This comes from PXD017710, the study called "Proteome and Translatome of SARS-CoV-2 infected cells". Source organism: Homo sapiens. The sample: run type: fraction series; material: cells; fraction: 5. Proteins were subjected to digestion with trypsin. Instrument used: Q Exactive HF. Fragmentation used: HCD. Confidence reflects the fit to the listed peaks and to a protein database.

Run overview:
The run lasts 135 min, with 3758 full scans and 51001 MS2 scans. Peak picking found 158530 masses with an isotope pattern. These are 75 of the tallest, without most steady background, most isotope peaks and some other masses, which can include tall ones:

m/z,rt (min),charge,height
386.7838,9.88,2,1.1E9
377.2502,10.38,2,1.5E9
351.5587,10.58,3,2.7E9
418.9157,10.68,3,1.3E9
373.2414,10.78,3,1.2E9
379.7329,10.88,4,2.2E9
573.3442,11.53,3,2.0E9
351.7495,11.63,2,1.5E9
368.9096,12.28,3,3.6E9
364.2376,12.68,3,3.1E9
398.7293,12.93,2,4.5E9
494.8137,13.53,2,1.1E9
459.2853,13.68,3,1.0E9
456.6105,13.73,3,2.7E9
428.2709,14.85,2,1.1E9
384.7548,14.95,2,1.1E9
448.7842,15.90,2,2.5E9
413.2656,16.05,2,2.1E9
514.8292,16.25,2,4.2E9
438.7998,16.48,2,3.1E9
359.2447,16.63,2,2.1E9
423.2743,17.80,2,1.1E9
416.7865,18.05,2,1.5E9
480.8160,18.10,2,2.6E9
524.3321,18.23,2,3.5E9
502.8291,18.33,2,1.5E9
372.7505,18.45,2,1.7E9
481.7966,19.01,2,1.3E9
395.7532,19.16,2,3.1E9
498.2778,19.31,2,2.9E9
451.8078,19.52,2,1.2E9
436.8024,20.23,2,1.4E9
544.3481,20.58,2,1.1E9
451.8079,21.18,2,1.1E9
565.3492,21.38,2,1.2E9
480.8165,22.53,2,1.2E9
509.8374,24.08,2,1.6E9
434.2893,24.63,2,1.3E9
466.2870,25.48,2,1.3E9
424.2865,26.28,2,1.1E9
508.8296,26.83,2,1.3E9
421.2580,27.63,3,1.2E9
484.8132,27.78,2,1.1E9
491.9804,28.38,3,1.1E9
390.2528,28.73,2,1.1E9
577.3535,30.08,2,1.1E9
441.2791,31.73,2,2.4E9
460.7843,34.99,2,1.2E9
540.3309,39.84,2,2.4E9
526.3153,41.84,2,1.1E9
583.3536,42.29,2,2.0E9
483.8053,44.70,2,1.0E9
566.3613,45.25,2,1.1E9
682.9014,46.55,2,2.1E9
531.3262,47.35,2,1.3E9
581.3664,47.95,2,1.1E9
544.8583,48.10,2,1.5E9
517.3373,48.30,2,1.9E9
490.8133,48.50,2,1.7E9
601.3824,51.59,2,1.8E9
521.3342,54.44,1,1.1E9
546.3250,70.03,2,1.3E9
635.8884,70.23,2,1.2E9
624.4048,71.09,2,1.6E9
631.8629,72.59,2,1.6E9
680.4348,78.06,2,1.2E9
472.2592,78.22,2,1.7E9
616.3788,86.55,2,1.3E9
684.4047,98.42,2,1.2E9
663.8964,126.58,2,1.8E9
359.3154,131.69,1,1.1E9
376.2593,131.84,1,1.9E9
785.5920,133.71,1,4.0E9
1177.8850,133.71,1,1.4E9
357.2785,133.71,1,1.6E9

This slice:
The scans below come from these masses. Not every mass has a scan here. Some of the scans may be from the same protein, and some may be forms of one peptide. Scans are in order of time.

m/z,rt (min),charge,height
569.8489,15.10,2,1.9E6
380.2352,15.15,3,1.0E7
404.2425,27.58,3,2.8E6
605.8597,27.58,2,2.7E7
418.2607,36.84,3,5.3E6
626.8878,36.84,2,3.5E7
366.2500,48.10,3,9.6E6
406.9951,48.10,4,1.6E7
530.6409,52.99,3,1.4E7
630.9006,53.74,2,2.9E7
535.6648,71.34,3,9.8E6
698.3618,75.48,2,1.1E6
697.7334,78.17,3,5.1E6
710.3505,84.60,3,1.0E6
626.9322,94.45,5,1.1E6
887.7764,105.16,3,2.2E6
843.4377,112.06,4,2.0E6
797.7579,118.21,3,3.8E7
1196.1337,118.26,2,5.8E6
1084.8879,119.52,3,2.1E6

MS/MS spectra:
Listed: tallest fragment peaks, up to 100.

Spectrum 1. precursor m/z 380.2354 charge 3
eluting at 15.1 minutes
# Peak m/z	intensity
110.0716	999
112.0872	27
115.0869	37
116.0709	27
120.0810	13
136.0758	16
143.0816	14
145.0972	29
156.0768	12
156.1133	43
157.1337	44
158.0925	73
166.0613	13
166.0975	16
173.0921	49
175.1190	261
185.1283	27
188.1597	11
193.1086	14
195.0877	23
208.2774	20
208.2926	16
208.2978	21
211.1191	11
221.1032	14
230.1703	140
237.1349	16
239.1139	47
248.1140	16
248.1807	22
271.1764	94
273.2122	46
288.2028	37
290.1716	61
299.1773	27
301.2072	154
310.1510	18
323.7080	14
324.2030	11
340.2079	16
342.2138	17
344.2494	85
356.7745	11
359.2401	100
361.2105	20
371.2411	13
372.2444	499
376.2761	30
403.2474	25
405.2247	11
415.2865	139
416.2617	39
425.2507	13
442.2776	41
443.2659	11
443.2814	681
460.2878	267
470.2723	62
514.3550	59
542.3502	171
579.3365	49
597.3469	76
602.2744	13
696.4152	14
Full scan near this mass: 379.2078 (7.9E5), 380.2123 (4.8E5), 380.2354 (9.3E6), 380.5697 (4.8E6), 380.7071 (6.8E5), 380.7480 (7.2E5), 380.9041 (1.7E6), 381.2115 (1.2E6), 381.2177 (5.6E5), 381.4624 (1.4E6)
Sequences that fit:
1. (+229.16)-AAAVHTAIR - secure, 99%
Protein: Exocyst complex component 8 (EXOC8, Q8IYI6)
Fragment ions:
  110.0716 imm. H
  112.0872 imm. R-NH3
  115.0869 internal AA-CO
  143.0816 internal AA
  145.0972 internal TA-CO
  157.1337 internal AI-CO
  158.0925 y1-NH3
  173.0921 internal TA
  175.1190 y1
  185.1283 internal AI
  211.1191 internal HT-CO
  221.1032 internal HT-H2O
  230.1703 tag ion
  237.1349 internal VH
  239.1139 internal HT
  271.1764 y2-NH3
  273.2122 a1
  288.2028 y2
  290.1716 y5-H2O++
  299.1773 y5++
  301.2072 b1
  310.1510 internal HTA
  340.2079 b5++
  342.2138 y3-NH3
  344.2494 a2
  359.2401 y3
  372.2444 b2
  415.2865 a3
  442.2776 y4-H2O
  443.2659 y4-NH3
  443.2814 b3
  460.2878 y4
  514.3550 a4
  542.3502 b4
  579.3365 y5-H2O
  597.3469 y5
  696.4152 y6

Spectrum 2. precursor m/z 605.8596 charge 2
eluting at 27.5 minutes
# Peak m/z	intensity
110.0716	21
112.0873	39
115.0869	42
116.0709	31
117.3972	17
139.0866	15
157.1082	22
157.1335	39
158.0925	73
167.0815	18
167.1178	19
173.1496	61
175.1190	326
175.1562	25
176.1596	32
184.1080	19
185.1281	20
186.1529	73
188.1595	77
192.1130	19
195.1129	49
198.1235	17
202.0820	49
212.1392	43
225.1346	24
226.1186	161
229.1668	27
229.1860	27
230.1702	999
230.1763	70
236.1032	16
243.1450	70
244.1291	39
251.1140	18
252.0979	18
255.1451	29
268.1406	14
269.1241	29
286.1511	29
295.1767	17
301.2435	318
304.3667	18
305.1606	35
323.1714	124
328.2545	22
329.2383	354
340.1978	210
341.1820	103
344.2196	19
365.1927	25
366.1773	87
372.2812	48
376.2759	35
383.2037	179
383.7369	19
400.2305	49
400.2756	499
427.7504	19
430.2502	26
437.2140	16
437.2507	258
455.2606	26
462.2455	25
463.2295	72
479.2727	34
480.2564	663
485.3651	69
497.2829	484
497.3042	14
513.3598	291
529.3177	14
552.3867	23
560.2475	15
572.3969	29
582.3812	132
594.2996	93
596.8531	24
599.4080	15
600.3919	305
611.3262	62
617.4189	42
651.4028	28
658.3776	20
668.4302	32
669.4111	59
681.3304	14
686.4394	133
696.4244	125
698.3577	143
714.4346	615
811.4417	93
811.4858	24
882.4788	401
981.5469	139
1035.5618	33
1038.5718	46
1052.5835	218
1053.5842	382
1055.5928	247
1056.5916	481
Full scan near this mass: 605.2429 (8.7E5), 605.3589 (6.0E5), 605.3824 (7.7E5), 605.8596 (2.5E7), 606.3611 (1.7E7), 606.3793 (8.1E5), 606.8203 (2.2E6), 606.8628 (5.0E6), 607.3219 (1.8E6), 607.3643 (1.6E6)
Sequences that fit:
1. (+229.16)-VAISNPPQR - secure, 99%
Protein: Spliceosome associated factor 3, U4/U6 recycling protein (SART3, Q15020)
Fragment ions:
  112.0873 imm. R-NH3
  157.1082 y1-H2O
  157.1335 internal AI-CO
  158.0925 y1-NH3
  167.1178 internal PP-CO
  175.1190 y1
  185.1281 internal AI
  195.1129 internal PP
  198.1235 internal PQ-CO
  202.0820 internal SN
  226.1186 internal PQ
  230.1702 tag ion
  286.1511 y2-NH3
  301.2435 a1
  323.1714 internal PPQ
  329.2383 b1
  372.2812 a2
  383.2037 y3-NH3
  400.2305 y3
  400.2756 b2
  437.2140 internal NPPQ
  479.2727 y4-H2O
  480.2564 y4-NH3
  485.3651 a3
  497.2829 y4
  513.3598 b3
  572.3969 a4
  582.3812 b4-H2O
  594.2996 y5-NH3
  596.8531 prec-H2O++
  600.3919 b4
  611.3262 y5
  681.3304 y6-NH3
  686.4394 a5
  696.4244 b5-H2O
  698.3577 y6
  714.4346 b5
  811.4417 y7
  811.4858 b6
  882.4788 y8

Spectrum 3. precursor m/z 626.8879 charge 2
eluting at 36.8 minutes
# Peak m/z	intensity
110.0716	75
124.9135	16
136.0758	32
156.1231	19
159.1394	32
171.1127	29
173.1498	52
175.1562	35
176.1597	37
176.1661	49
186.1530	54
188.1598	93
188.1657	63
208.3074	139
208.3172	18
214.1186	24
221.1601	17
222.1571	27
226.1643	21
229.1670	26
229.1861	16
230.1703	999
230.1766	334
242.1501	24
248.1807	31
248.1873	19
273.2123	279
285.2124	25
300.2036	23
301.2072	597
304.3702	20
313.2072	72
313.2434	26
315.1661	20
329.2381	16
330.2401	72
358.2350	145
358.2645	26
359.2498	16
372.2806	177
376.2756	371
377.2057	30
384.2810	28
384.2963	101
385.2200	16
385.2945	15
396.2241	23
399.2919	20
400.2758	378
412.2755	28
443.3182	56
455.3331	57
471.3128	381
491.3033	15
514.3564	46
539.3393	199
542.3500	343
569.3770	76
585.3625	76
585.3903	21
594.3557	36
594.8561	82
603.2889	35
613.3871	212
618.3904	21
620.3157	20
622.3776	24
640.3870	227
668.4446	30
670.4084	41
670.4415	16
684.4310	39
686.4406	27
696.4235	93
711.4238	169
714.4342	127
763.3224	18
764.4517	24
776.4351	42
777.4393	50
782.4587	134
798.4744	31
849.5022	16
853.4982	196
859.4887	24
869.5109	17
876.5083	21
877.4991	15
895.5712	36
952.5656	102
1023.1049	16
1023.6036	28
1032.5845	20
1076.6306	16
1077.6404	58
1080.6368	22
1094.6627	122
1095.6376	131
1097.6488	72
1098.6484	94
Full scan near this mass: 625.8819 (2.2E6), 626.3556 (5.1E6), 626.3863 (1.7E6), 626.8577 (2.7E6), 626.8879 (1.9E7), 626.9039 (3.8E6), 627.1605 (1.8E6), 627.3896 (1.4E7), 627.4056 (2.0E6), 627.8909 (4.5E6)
Sequences that fit:
1. (+229.16)-AVAAATYK(+229.16) - secure, 99%
Protein: Spliceosome associated factor 3, U4/U6 recycling protein (SART3, Q15020)
Fragment ions:
  136.0758 imm. Y
  171.1127 internal VA
  214.1186 internal AAA
  230.1703 tag ion
  242.1501 internal VAA
  273.2123 a1
  301.2072 b1
  315.1661 internal AAAT
  358.2645 y1-H2O
  359.2498 y1-NH3
  372.2806 a2
  376.2756 y1
  400.2758 b2
  443.3182 a3
  471.3128 b3
  514.3564 a4
  539.3393 y2
  542.3500 b4
  585.3903 a5
  613.3871 b5
  622.3776 y3-H2O
  640.3870 y3
  686.4406 a6
  696.4235 b6-H2O
  711.4238 y4
  714.4342 b6
  764.4517 y5-H2O
  782.4587 y5
  849.5022 a7
  853.4982 y6
  859.4887 b7-H2O
  877.4991 b7
  952.5656 y7

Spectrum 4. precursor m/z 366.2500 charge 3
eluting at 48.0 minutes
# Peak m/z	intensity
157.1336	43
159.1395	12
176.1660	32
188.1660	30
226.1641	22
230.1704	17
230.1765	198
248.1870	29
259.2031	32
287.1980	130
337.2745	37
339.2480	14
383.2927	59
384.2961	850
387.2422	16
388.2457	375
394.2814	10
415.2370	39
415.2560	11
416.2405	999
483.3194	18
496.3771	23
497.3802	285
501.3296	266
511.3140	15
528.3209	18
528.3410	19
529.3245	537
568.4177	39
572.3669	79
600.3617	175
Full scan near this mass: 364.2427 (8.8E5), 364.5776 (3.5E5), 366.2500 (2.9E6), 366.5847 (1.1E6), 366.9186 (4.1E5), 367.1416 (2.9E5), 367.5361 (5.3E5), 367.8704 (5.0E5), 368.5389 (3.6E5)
Sequences that fit: no peptide assigned

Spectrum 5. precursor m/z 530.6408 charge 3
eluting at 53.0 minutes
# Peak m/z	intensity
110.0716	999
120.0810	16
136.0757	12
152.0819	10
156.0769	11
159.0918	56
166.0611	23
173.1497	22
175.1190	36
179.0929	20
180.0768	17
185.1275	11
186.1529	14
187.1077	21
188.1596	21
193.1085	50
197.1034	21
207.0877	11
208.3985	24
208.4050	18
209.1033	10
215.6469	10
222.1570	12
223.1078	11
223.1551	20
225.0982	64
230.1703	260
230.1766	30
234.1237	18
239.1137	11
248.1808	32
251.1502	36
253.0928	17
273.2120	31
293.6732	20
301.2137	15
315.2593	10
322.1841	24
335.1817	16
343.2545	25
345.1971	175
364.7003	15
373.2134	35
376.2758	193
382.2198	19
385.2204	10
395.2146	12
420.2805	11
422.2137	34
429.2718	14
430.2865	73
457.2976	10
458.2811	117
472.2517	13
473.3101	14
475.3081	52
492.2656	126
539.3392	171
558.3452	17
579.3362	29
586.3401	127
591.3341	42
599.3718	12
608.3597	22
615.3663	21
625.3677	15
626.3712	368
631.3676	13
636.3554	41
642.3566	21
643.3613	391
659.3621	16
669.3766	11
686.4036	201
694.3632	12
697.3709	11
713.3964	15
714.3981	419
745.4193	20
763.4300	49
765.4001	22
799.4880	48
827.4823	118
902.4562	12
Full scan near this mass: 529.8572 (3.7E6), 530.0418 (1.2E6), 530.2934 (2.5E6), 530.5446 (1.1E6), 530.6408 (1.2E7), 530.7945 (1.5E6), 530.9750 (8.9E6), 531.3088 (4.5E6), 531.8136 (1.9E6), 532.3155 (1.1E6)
Sequences that fit:
1. (+229.16)-DIQGALHSYK(+229.16) - secure, 99%
Protein: Exocyst complex component 8 (EXOC8, Q8IYI6)
Fragment ions:
  110.0716 imm. H
  136.0757 imm. Y
  185.1275 internal AL
  197.1034 internal HS-CO
  207.0877 internal HS-H2O
  223.1551 internal LH-CO
  225.0982 internal HS
  230.1703 tag ion
  251.1502 internal LH
  345.1971 b1
  373.2134 y4-H2O++
  376.2758 y1
  382.2198 y4++
  430.2865 a2
  458.2811 b2
  539.3392 y2
  558.3452 a3
  586.3401 b3
  608.3597 y3-H2O
  615.3663 a4
  626.3712 y3
  643.3613 b4
  686.4036 a5
  697.3709 b5-NH3
  714.3981 b5
  745.4193 y4-H2O
  763.4300 y4
  799.4880 a6
  827.4823 b6

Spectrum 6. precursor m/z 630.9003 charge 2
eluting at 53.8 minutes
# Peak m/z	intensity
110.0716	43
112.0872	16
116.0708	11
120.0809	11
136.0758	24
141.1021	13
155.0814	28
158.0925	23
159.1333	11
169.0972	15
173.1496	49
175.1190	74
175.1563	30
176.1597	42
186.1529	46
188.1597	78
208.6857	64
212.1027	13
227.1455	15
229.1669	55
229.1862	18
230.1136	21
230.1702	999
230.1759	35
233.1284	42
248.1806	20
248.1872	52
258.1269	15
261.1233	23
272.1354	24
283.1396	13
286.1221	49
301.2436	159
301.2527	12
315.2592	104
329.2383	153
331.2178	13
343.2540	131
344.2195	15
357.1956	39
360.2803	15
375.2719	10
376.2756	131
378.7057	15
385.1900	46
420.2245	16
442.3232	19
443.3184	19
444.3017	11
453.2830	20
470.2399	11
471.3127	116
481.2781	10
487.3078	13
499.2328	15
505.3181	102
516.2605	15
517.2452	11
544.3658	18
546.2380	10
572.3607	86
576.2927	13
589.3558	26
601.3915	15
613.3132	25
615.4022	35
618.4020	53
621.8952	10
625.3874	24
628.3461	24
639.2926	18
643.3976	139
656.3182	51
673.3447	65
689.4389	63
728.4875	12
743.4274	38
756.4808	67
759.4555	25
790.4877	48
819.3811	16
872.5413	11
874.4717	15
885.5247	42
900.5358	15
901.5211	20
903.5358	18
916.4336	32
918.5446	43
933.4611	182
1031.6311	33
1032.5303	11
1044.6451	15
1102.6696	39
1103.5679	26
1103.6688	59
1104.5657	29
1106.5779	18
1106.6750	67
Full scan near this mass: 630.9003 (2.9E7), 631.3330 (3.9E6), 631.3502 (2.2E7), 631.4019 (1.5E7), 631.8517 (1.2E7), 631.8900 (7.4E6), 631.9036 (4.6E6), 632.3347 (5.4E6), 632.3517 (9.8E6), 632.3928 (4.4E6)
Sequences that fit:
1. (+229.16)-LQTAIEK(+229.16) - favoured, 65%
2. (+229.16)-LQTALEK(+229.16) - outside chance, 30%
Protein: Protein PALS2 (PALS2, Q9NZW5) (or a close relative)
Fragment ions for the leading candidate:
  230.1702 tag ion
  315.2592 a1
  343.2540 b1
  376.2756 y1
  443.3184 a2
  471.3127 b2
  487.3078 y2-H2O
  505.3181 y2
  544.3658 a3
  572.3607 b3
  615.4022 a4
  618.4020 y3
  621.8952 prec-H2O++
  625.3874 b4-H2O
  643.3976 b4
  689.4389 y4
  728.4875 a5
  756.4808 b5
  790.4877 y5
  885.5247 b6
  900.5358 y6-H2O
  901.5211 y6-NH3
  918.5446 y6
Further peaks fit a co-eluting peptide: (+229.16)-VPYPGMVNR (2+), giving y1 175.1190, y5 576.2927, b3 589.3558, y6 673.3447, b5 743.4274, b6 874.4717, y8 933.4611

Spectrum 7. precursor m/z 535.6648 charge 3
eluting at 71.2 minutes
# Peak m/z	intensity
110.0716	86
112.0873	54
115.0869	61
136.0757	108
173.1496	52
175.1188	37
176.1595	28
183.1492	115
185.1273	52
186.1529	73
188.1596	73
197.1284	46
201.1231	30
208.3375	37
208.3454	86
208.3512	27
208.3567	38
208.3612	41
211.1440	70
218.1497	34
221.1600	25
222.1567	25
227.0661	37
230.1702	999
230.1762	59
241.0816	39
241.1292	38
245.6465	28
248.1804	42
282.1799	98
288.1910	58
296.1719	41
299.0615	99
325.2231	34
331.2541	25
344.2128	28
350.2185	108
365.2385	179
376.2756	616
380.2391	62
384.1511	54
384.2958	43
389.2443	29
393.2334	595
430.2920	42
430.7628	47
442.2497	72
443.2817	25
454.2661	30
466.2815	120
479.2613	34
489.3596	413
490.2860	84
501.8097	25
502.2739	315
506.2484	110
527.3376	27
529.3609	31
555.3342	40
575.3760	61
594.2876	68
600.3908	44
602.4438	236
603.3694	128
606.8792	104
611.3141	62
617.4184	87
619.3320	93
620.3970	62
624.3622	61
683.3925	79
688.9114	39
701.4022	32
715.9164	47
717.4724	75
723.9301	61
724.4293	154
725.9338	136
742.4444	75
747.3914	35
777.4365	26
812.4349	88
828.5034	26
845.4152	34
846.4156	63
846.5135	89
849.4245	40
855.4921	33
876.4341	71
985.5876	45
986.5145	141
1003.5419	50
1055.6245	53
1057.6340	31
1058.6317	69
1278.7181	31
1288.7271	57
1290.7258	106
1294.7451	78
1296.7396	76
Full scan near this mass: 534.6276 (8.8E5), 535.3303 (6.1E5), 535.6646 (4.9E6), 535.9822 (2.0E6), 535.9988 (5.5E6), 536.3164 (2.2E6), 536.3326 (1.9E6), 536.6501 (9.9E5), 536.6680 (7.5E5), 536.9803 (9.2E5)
Sequences that fit:
1. (+229.16)-YPIREDLLK(+229.16) - secure, 99%
Protein: Deoxyribose-phosphate aldolase (DERA, Q9Y315)
Fragment ions:
  112.0873 imm. R-NH3
  136.0757 imm. Y
  230.1702 tag ion
  365.2385 a1
  376.2756 y1
  380.2391 b4++
  393.2334 b1
  489.3596 y2
  490.2860 b2
  501.8097 y6++
  502.2739 b6++
  575.3760 a3
  602.4438 y3
  603.3694 b3
  606.8792 y8++
  611.3141 internal PIRED
  717.4724 y4
  742.4444 b4-NH3
  828.5034 y5-H2O
  846.5135 y5
  985.5876 y6-NH3
  986.5145 b6-NH3
  1003.5419 b6
Further peaks fit a co-eluting peptide: (+229.16)-M(+15.99)ELQEIQLK(+229.16) (3+), giving b2 506.2484, y3 617.4184, b3 619.3320, b4 747.3914, b5 876.4341

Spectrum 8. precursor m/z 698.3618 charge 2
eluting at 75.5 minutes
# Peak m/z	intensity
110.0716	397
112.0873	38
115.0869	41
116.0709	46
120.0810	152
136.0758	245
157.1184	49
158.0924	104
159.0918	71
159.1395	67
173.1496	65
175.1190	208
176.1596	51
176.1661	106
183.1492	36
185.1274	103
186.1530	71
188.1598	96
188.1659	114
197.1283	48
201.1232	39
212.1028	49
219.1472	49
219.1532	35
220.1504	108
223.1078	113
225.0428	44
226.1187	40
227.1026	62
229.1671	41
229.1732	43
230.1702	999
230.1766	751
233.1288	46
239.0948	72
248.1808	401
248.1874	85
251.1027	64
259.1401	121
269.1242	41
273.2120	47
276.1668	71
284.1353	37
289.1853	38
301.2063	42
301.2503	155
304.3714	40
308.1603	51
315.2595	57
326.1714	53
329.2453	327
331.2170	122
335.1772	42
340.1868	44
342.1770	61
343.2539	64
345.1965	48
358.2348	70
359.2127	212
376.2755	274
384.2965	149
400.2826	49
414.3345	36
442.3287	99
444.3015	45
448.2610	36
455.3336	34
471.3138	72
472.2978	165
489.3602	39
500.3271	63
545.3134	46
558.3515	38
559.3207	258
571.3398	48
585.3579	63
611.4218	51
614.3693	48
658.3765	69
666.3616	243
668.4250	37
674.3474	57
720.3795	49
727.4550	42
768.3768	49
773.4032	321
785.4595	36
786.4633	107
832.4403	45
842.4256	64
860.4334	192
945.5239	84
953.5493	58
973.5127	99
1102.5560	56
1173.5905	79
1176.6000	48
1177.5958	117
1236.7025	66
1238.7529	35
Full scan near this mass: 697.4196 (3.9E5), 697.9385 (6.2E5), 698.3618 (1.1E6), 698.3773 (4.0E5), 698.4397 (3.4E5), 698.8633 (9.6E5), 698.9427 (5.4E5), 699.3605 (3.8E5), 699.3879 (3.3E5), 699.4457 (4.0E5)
Sequences that fit:
1. (+229.16)-ELWDSIM(+15.99)TR - secure, 99%
Protein: Spliceosome associated factor 3, U4/U6 recycling protein (SART3, Q15020)
Fragment ions:
  112.0873 imm. R-NH3
  158.0924 y1-NH3
  159.0918 imm. W
  175.1190 y1
  230.1702 tag ion
  259.1401 y2-NH3
  276.1668 y2
  331.2170 a1
  359.2127 b1
  444.3015 a2
  472.2978 b2
  559.3207 y5-CH4SO
  658.3765 b3
  666.3616 prec-CH4SO++
  674.3474 y6-CH4SO
  773.4032 b4
  832.4403 a5
  842.4256 b5-H2O
  860.4334 b5
  945.5239 a6
  973.5127 b6

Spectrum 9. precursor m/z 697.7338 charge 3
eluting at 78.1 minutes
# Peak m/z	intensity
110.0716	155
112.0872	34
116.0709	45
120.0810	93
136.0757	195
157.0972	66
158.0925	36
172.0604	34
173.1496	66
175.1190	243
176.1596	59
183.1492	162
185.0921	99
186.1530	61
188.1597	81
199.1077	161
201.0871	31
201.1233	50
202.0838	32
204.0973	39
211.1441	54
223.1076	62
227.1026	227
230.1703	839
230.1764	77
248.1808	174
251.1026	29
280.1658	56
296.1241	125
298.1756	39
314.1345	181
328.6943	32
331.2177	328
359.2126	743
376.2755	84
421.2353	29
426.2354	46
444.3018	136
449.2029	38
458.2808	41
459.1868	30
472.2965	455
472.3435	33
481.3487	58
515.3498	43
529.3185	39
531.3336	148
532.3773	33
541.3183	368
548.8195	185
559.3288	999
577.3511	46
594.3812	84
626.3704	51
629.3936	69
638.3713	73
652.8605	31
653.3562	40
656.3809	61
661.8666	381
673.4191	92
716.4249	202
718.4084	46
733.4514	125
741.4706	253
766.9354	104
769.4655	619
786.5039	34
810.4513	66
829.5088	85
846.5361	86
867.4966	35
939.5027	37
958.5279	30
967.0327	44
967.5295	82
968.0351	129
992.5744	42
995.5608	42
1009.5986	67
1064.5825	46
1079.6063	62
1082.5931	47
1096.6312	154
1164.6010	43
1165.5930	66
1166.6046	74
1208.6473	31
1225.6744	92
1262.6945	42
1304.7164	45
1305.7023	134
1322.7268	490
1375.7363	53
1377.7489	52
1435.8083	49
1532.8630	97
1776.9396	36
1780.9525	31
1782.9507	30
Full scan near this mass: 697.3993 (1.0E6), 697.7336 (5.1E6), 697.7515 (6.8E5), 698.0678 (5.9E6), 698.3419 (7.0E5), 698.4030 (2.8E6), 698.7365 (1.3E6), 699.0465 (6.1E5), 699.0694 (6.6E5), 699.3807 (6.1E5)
Sequences that fit:
1. (+229.16)-ELSPLPESYLSNK(+229.16)R - secure, 99%
Protein: Acyl-coenzyme A diphosphatase FITM2 (FITM2, Q8N6M3)
Fragment ions:
  112.0872 imm. R-NH3
  136.0757 imm. Y
  157.0972 internal SP-CO
  158.0925 y1-NH3
  175.1190 y1
  183.1492 internal PL-CO
  185.0921 internal SP
  199.1077 internal PE-CO
  201.1233 internal LS
  202.0838 internal SN
  211.1441 internal PL
  223.1076 internal SY-CO
  227.1026 internal PE
  230.1703 tag ion
  251.1026 internal SY
  280.1658 internal LSP-H2O
  296.1241 internal PES-H2O
  298.1756 internal LSP
  314.1345 internal PES
  331.2177 a1
  359.2126 b1
  444.3018 a2
  472.2965 b2
  515.3498 y2-NH3
  531.3336 a3
  532.3773 y2
  541.3183 b3-H2O
  548.8195 y7++
  559.3288 b3
  629.3936 y3-NH3
  638.3713 b4-H2O
  652.8605 y9-H2O++
  653.3562 y9-NH3++
  656.3809 b4
  661.8666 y9++
  716.4249 y4-NH3
  718.4084 y10++
  733.4514 y4
  741.4706 a5
  766.9354 y11++
  769.4655 b5
  810.4513 y12++
  829.5088 y5-NH3
  846.5361 y5
  992.5744 y6-NH3
  995.5608 b7
  1009.5986 y6
  1064.5825 b8-H2O
  1079.6063 y7-NH3
  1082.5931 b8
  1096.6312 y7
  1208.6473 y8-NH3
  1225.6744 y8
  1304.7164 y9-H2O
  1305.7023 y9-NH3
  1322.7268 y9
  1435.8083 y10
  1532.8630 y11

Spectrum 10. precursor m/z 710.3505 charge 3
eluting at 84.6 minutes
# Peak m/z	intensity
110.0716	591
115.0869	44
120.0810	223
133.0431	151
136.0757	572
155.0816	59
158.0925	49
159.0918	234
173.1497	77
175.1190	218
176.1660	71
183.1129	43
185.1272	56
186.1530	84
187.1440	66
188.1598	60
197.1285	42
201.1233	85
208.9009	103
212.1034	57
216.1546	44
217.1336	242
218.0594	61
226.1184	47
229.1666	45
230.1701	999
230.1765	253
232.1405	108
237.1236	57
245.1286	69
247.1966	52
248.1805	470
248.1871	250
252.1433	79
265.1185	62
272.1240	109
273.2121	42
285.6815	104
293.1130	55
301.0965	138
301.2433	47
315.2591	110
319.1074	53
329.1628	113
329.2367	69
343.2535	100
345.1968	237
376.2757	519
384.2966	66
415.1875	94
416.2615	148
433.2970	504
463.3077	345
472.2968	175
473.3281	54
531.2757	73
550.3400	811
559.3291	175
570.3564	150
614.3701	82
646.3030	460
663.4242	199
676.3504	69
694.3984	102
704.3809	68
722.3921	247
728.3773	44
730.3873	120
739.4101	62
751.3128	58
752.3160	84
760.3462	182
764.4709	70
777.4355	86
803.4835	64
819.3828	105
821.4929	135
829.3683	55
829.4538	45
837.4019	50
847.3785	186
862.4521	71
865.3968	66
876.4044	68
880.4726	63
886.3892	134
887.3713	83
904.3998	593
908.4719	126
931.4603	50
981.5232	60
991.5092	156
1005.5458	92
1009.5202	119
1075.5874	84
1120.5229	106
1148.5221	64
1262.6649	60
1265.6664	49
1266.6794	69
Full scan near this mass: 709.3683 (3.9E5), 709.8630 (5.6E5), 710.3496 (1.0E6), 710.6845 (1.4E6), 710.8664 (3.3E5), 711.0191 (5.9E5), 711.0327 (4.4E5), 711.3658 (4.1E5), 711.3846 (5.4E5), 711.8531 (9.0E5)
Sequences that fit:
1. (+229.16)-DWDNSGPFC(+57.02)GTISSK(+229.16) - secure, 99%
Protein: Protein PALS2 (PALS2, Q9NZW5)
Fragment ions:
  120.0810 imm. F
  133.0431 imm. C(cam)
  159.0918 imm. W
  230.1701 tag ion
  301.0965 internal C(+57.02)GT-H2O
  319.1074 internal C(+57.02)GT
  345.1968 b1
  376.2757 y1
  463.3077 y2
  531.2757 b2
  550.3400 y3
  646.3030 b3
  663.4242 y4
  676.3504 y11-H2O++
  760.3462 b4
  764.4709 y5
  803.4835 y6-H2O
  819.3828 a5
  821.4929 y6
  829.3683 b5-H2O
  847.3785 b5
  876.4044 a6
  886.3892 b6-H2O
  887.3713 b6-NH3
  904.3998 b6
  981.5232 y7
  1120.5229 a8
  1148.5221 b8

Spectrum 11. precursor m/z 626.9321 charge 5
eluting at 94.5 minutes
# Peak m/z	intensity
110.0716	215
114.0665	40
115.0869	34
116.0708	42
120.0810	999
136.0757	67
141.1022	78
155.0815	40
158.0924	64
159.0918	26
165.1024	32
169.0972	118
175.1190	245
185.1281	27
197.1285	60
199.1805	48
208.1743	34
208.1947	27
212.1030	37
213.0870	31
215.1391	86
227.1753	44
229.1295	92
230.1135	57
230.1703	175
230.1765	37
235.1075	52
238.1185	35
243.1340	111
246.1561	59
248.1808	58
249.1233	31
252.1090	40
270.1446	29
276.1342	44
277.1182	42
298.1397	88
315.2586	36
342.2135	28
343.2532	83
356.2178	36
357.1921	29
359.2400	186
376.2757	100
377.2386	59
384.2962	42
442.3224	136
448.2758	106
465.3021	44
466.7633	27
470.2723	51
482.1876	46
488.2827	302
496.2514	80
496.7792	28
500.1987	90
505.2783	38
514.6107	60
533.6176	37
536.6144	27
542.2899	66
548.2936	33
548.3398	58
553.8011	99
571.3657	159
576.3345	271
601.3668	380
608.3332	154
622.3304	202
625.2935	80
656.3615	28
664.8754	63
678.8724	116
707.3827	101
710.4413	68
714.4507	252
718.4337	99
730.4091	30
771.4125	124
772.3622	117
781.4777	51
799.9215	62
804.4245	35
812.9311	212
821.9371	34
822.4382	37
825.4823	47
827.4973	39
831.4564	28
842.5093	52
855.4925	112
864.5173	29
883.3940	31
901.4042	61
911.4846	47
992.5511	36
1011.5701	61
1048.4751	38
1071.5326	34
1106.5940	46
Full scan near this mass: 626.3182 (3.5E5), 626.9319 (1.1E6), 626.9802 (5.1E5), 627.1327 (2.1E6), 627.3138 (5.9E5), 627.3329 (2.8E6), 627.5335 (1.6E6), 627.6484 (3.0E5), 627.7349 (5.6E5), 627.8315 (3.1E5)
Sequences that fit:
1. (+229.16)-IVEFHHNHIGQTPAESDFQLLEIAR - secure, 99%
Protein: FERM, ARHGEF and pleckstrin domain-containing protein 1 (FARP1, Q9Y4F1)
Fragment ions:
  110.0716 imm. H
  120.0810 imm. F
  141.1022 internal PA-CO
  158.0924 y1-NH3
  169.0972 internal PA
  175.1190 y1
  185.1281 internal IA
  199.1805 internal LL-CO
  212.1030 internal QT-H2O
  215.1391 internal LE-CO
  227.1753 internal LL
  229.1295 y2-NH3
  230.1135 internal QT
  230.1703 tag ion
  243.1340 internal LE
  246.1561 y2
  249.1233 internal EF-CO
  252.1090 internal HN
  270.1446 internal TPA
  276.1342 internal FQ
  277.1182 internal EF
  298.1397 internal PAE
  315.2586 a1
  342.2135 y3-NH3
  343.2532 b1
  356.2178 internal LLE
  359.2400 y3
  442.3224 b2
  470.2723 y4-H2O
  488.2827 y4
  496.7792 b6++
  500.1987 internal PAESD
  514.6107 b11+++
  548.2936 b12+++
  553.8011 b7++
  571.3657 b3
  601.3668 y5
  622.3304 b8++
  678.8724 b9++
  707.3827 b10++
  714.4507 y6
  718.4337 b4
  771.4125 b11++
  812.9311 b12-H2O++
  821.9371 b12++
  822.4382 b12++ 13C
  825.4823 y7-NH3
  827.4973 a5
  842.5093 y7
  855.4925 b5
  992.5511 b6
  1071.5326 b17++
  1106.5940 b7
Further peaks fit a co-eluting peptide: (+229.16)-FAQPGTFEFEYASR (3+), giving b2 448.2758, y4 496.2514, b3 576.3345, y5 625.2935, b5 730.4091, y6 772.3622, b6 831.4564, y7 901.4042, y8 1048.4751

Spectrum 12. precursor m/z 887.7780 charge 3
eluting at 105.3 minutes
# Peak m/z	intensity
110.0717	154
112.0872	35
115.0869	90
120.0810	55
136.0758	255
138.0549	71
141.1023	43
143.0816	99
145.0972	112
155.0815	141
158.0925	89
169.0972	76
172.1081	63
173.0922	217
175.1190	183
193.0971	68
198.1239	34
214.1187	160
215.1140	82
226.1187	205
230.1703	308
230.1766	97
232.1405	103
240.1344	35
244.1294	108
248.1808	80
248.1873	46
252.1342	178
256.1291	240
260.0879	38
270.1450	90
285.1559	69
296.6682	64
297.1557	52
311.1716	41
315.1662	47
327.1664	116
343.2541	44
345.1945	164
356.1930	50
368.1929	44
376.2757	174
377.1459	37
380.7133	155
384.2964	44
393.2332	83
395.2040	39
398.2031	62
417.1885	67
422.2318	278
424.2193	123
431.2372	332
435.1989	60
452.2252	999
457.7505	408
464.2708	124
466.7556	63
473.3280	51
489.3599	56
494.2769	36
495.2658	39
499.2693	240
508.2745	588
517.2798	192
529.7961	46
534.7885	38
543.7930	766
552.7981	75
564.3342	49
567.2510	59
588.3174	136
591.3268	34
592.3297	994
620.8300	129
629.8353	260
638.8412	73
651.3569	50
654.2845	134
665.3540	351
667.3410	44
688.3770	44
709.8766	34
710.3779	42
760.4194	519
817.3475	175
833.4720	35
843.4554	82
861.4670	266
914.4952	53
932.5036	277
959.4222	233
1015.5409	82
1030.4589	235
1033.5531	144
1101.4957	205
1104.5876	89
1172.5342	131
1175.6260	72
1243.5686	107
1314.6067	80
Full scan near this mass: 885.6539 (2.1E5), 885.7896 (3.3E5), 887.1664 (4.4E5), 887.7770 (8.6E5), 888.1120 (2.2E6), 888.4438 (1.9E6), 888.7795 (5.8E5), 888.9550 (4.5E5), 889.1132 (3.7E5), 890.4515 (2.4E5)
Sequences that fit:
1. (+229.16)-YAQPATATAATAAAAAAAAYSDGYGR - secure, 99%
Protein: RNA binding protein fox-1 homolog 2 (RBFOX2, O43251)
Fragment ions:
  112.0872 imm. R-NH3
  115.0869 internal AA-CO
  136.0758 imm. Y
  141.1023 internal PA-CO
  143.0816 internal AA
  145.0972 internal AT-CO
  155.0815 internal AT-H2O
  158.0925 y1-NH3
  169.0972 internal PA
  173.0922 internal AT
  175.1190 y1
  198.1239 internal QP-CO
  214.1187 internal AAA
  215.1140 y2-NH3
  226.1187 internal QP
  230.1703 tag ion
  232.1405 y2
  244.1294 internal ATA
  252.1342 internal PAT-H2O
  260.0879 internal SDG
  270.1450 internal PAT
  285.1559 internal AAAA
  297.1557 internal AQP
  315.1662 internal ATAA
  368.1929 internal AQPA
  393.2332 b1
  395.2040 y3
  398.2031 internal QPAT
  435.1989 y4-NH3
  452.2252 y4
  464.2708 b2
  564.3342 a3
  567.2510 y5
  592.3297 b3
  654.2845 y6
  760.4194 b5
  817.3475 y7
  833.4720 a6
  843.4554 b6-H2O
  861.4670 b6
  914.4952 b7-H2O
  932.5036 b7
  959.4222 y9
  1015.5409 b8-H2O
  1030.4589 y10
  1033.5531 b8
  1101.4957 y11
  1104.5876 b9
  1172.5342 y12
  1175.6260 b10
  1243.5686 y13
  1314.6067 y14

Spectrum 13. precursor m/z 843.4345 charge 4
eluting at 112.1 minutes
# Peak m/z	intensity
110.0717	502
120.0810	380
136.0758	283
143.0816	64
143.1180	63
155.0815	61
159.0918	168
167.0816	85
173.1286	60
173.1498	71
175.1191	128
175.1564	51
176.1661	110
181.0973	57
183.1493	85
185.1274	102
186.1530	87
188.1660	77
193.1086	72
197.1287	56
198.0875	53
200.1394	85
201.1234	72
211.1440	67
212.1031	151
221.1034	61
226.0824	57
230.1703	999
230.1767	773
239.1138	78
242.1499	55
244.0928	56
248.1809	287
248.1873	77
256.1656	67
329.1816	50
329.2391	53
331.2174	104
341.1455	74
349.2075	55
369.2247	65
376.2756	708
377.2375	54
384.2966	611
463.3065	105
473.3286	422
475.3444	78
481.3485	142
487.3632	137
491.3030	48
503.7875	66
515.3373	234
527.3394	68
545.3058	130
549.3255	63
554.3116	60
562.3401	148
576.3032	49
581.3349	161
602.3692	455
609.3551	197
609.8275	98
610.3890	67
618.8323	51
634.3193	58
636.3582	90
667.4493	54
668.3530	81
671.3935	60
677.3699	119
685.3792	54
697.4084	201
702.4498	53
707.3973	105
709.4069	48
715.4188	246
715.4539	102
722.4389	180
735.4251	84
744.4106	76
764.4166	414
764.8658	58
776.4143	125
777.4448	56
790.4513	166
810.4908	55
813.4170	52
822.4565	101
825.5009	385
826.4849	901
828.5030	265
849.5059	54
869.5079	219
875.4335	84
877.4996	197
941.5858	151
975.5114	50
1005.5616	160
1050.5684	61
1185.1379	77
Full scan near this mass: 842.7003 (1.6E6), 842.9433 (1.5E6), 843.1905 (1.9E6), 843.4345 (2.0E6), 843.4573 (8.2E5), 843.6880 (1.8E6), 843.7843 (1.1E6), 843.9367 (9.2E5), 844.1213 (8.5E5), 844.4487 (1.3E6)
Sequences that fit:
1. (+229.16)-TPVSTIIMPN(+0.98)EFQQDYDIRDC(+57.02)AAVK(+229.16) - uncertain, 55%
2. (+229.16)-TPVSTIIMPNEFQQ(+0.98)DYDIRDC(+57.02)AAVK(+229.16) - outside chance, 10%
3. (+229.16)-TPVSTIIMPNEFQ(+0.98)QDYDIRDC(+57.02)AAVK(+229.16) - outside chance, 10%
4. (+229.16)-TPVSTIIMPNEFQQDYDIRDC(+57.02)AAVK(+229.16) isolated at M+1 - outside chance, 10%
Protein: Lymphocyte antigen 75 (LY75, O60449)
Fragment ions for the leading candidate:
  120.0810 imm. F
  136.0758 imm. Y
  230.1703 tag ion
  331.2174 b1
  376.2756 y1
  475.3444 y2
  527.3394 b3
  581.3349 y8++
  697.4084 b5-H2O
  715.4188 b5
  777.4448 y5
  810.4908 b6-H2O
  828.5030 b6
  941.5858 b7

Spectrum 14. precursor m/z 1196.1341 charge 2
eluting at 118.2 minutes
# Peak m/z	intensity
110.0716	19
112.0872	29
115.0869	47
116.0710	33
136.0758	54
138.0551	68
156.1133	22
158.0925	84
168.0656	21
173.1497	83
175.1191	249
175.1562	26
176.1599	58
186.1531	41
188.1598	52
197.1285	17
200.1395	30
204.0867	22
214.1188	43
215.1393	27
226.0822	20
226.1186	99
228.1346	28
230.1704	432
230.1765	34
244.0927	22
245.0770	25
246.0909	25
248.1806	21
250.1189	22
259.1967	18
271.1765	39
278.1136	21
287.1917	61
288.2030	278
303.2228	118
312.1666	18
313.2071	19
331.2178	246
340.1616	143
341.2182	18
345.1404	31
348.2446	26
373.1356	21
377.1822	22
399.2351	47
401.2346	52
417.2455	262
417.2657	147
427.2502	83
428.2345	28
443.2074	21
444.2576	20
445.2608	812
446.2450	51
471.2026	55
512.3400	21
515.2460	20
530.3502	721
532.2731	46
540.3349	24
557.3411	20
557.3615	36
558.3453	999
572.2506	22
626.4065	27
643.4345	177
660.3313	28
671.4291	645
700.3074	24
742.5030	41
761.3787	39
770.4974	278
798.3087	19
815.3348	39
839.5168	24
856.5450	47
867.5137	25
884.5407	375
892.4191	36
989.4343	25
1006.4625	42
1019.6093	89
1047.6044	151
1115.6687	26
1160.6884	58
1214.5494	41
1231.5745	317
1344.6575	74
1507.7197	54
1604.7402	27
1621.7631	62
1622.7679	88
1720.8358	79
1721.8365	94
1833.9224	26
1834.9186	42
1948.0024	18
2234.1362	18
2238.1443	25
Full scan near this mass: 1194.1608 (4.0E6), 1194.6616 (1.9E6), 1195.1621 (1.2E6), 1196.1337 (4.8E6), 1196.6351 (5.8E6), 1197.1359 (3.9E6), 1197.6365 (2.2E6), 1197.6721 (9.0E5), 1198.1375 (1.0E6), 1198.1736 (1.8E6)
Sequences that fit:
1. (+229.16)-TNLIVNYLPQNMTQDELR - secure, 99%
Protein: ELAV-like protein 1 (ELAVL1, Q15717)
Fragment ions:
  112.0872 imm. R-NH3
  136.0758 imm. Y
  158.0925 y1-NH3
  175.1191 y1
  200.1395 internal NL-CO
  214.1188 internal VN
  226.1186 internal PQ
  228.1346 internal NL
  230.1704 tag ion
  244.0927 internal QD
  245.0770 internal DE
  246.0909 internal NM
  250.1189 internal NY-CO
  271.1765 y2-NH3
  278.1136 internal NY
  288.2030 y2
  303.2228 a1
  331.2178 b1
  340.1616 internal PQN
  341.2182 internal NLI
  345.1404 internal TQD
  373.1356 internal QDE
  377.1822 internal VNY
  399.2351 y3-H2O
  417.2455 y3
  417.2657 a2
  427.2502 b2-H2O
  428.2345 b2-NH3
  445.2608 b2
  471.2026 internal PQNM
  515.2460 y4-NH3
  530.3502 a3
  532.2731 y4
  540.3349 b3-H2O
  558.3453 b3
  572.2506 internal PQNMT
  643.4345 a4
  660.3313 y5
  671.4291 b4
  700.3074 internal PQNMTQ
  742.5030 a5
  761.3787 y6
  770.4974 b5
  856.5450 a6
  867.5137 b6-NH3
  884.5407 b6
  892.4191 y7
  989.4343 y8-NH3
  1006.4625 y8
  1019.6093 a7
  1047.6044 b7
  1160.6884 b8
  1214.5494 y10-NH3
  1231.5745 y10
  1344.6575 y11
  1507.7197 y12
  1604.7402 y13-NH3
  1621.7631 y13
  1622.7679 y13 13C
  1720.8358 y14
  1721.8365 y14 13C
  1833.9224 y15
  1834.9186 y15 13C

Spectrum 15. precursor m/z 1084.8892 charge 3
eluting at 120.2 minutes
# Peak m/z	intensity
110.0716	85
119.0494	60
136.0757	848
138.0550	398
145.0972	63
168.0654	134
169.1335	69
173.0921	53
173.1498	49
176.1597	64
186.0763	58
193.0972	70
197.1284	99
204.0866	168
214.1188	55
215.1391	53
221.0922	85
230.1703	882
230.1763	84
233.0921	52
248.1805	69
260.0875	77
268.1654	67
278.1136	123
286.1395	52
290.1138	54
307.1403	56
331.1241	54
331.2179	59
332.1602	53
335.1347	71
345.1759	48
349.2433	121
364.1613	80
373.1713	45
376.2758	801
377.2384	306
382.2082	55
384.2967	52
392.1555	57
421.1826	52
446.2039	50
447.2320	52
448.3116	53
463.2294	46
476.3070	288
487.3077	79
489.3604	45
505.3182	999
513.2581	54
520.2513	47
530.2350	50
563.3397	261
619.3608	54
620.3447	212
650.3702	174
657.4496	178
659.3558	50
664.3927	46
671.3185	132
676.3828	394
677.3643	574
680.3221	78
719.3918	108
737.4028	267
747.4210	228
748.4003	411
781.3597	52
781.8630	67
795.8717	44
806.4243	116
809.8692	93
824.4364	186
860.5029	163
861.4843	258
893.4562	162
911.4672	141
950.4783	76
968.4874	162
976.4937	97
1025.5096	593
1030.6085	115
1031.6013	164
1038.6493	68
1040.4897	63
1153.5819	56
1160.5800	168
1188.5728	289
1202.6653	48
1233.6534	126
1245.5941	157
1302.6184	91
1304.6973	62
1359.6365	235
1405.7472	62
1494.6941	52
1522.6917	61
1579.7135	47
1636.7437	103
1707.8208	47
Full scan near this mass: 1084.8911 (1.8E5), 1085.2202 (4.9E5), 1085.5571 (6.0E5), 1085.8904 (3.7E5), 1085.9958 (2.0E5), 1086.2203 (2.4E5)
Sequences that fit: no peptide assigned

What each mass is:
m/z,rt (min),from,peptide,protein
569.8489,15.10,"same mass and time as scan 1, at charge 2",(+229.16)-AAAVHTAIR,EXOC8
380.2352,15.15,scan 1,(+229.16)-AAAVHTAIR,EXOC8
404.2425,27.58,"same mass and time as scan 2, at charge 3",(+229.16)-VAISNPPQR,SART3
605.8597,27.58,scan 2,(+229.16)-VAISNPPQR,SART3
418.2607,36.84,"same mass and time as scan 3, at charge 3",(+229.16)-AVAAATYK(+229.16),SART3
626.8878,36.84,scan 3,(+229.16)-AVAAATYK(+229.16),SART3
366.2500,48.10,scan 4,not assigned,-
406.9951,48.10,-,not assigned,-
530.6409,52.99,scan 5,(+229.16)-DIQGALHSYK(+229.16),EXOC8
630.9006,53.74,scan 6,(+229.16)-LQTAIEK(+229.16) (I or L uncertain),PALS2 (or a close relative)
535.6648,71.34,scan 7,(+229.16)-YPIREDLLK(+229.16),DERA
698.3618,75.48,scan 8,(+229.16)-ELWDSIM(+15.99)TR,SART3
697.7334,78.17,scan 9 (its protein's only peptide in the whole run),(+229.16)-ELSPLPESYLSNK(+229.16)R,FITM2 (rests on one peptide)
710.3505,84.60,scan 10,(+229.16)-DWDNSGPFC(+57.02)GTISSK(+229.16),PALS2
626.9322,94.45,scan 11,(+229.16)-IVEFHHNHIGQTPAESDFQLLEIAR,FARP1
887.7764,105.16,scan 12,(+229.16)-YAQPATATAATAAAAAAAAYSDGYGR,RBFOX2
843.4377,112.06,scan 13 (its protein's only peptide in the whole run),(+229.16)-TPVSTIIMPN(+0.98)EFQQDYDIRDC(+57.02)AAVK(+229.16) (uncertain),LY75 (rests on one peptide)
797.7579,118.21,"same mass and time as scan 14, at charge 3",(+229.16)-TNLIVNYLPQNMTQDELR,ELAVL1
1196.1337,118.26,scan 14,(+229.16)-TNLIVNYLPQNMTQDELR,ELAVL1
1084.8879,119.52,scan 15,not assigned,-

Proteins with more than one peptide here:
- Scans 1 and 5: 2 peptides of Exocyst complex component 8 (EXOC8, Q8IYI6). These scans cover residues 436-444 and 550-559 of its 725 residues.
- Scans 2, 3 and 8: 3 peptides of Spliceosome associated factor 3, U4/U6 recycling protein (SART3, Q15020). These scans cover residues 42-49, 494-502 and 873-881 of its 963 residues.
- Scans 6 and 10: 2 peptides of Protein PALS2 (PALS2, Q9NZW5). These scans cover residues 290-304 and 520-526 of its 540 residues. 1 of the peptides could also come from a close relative.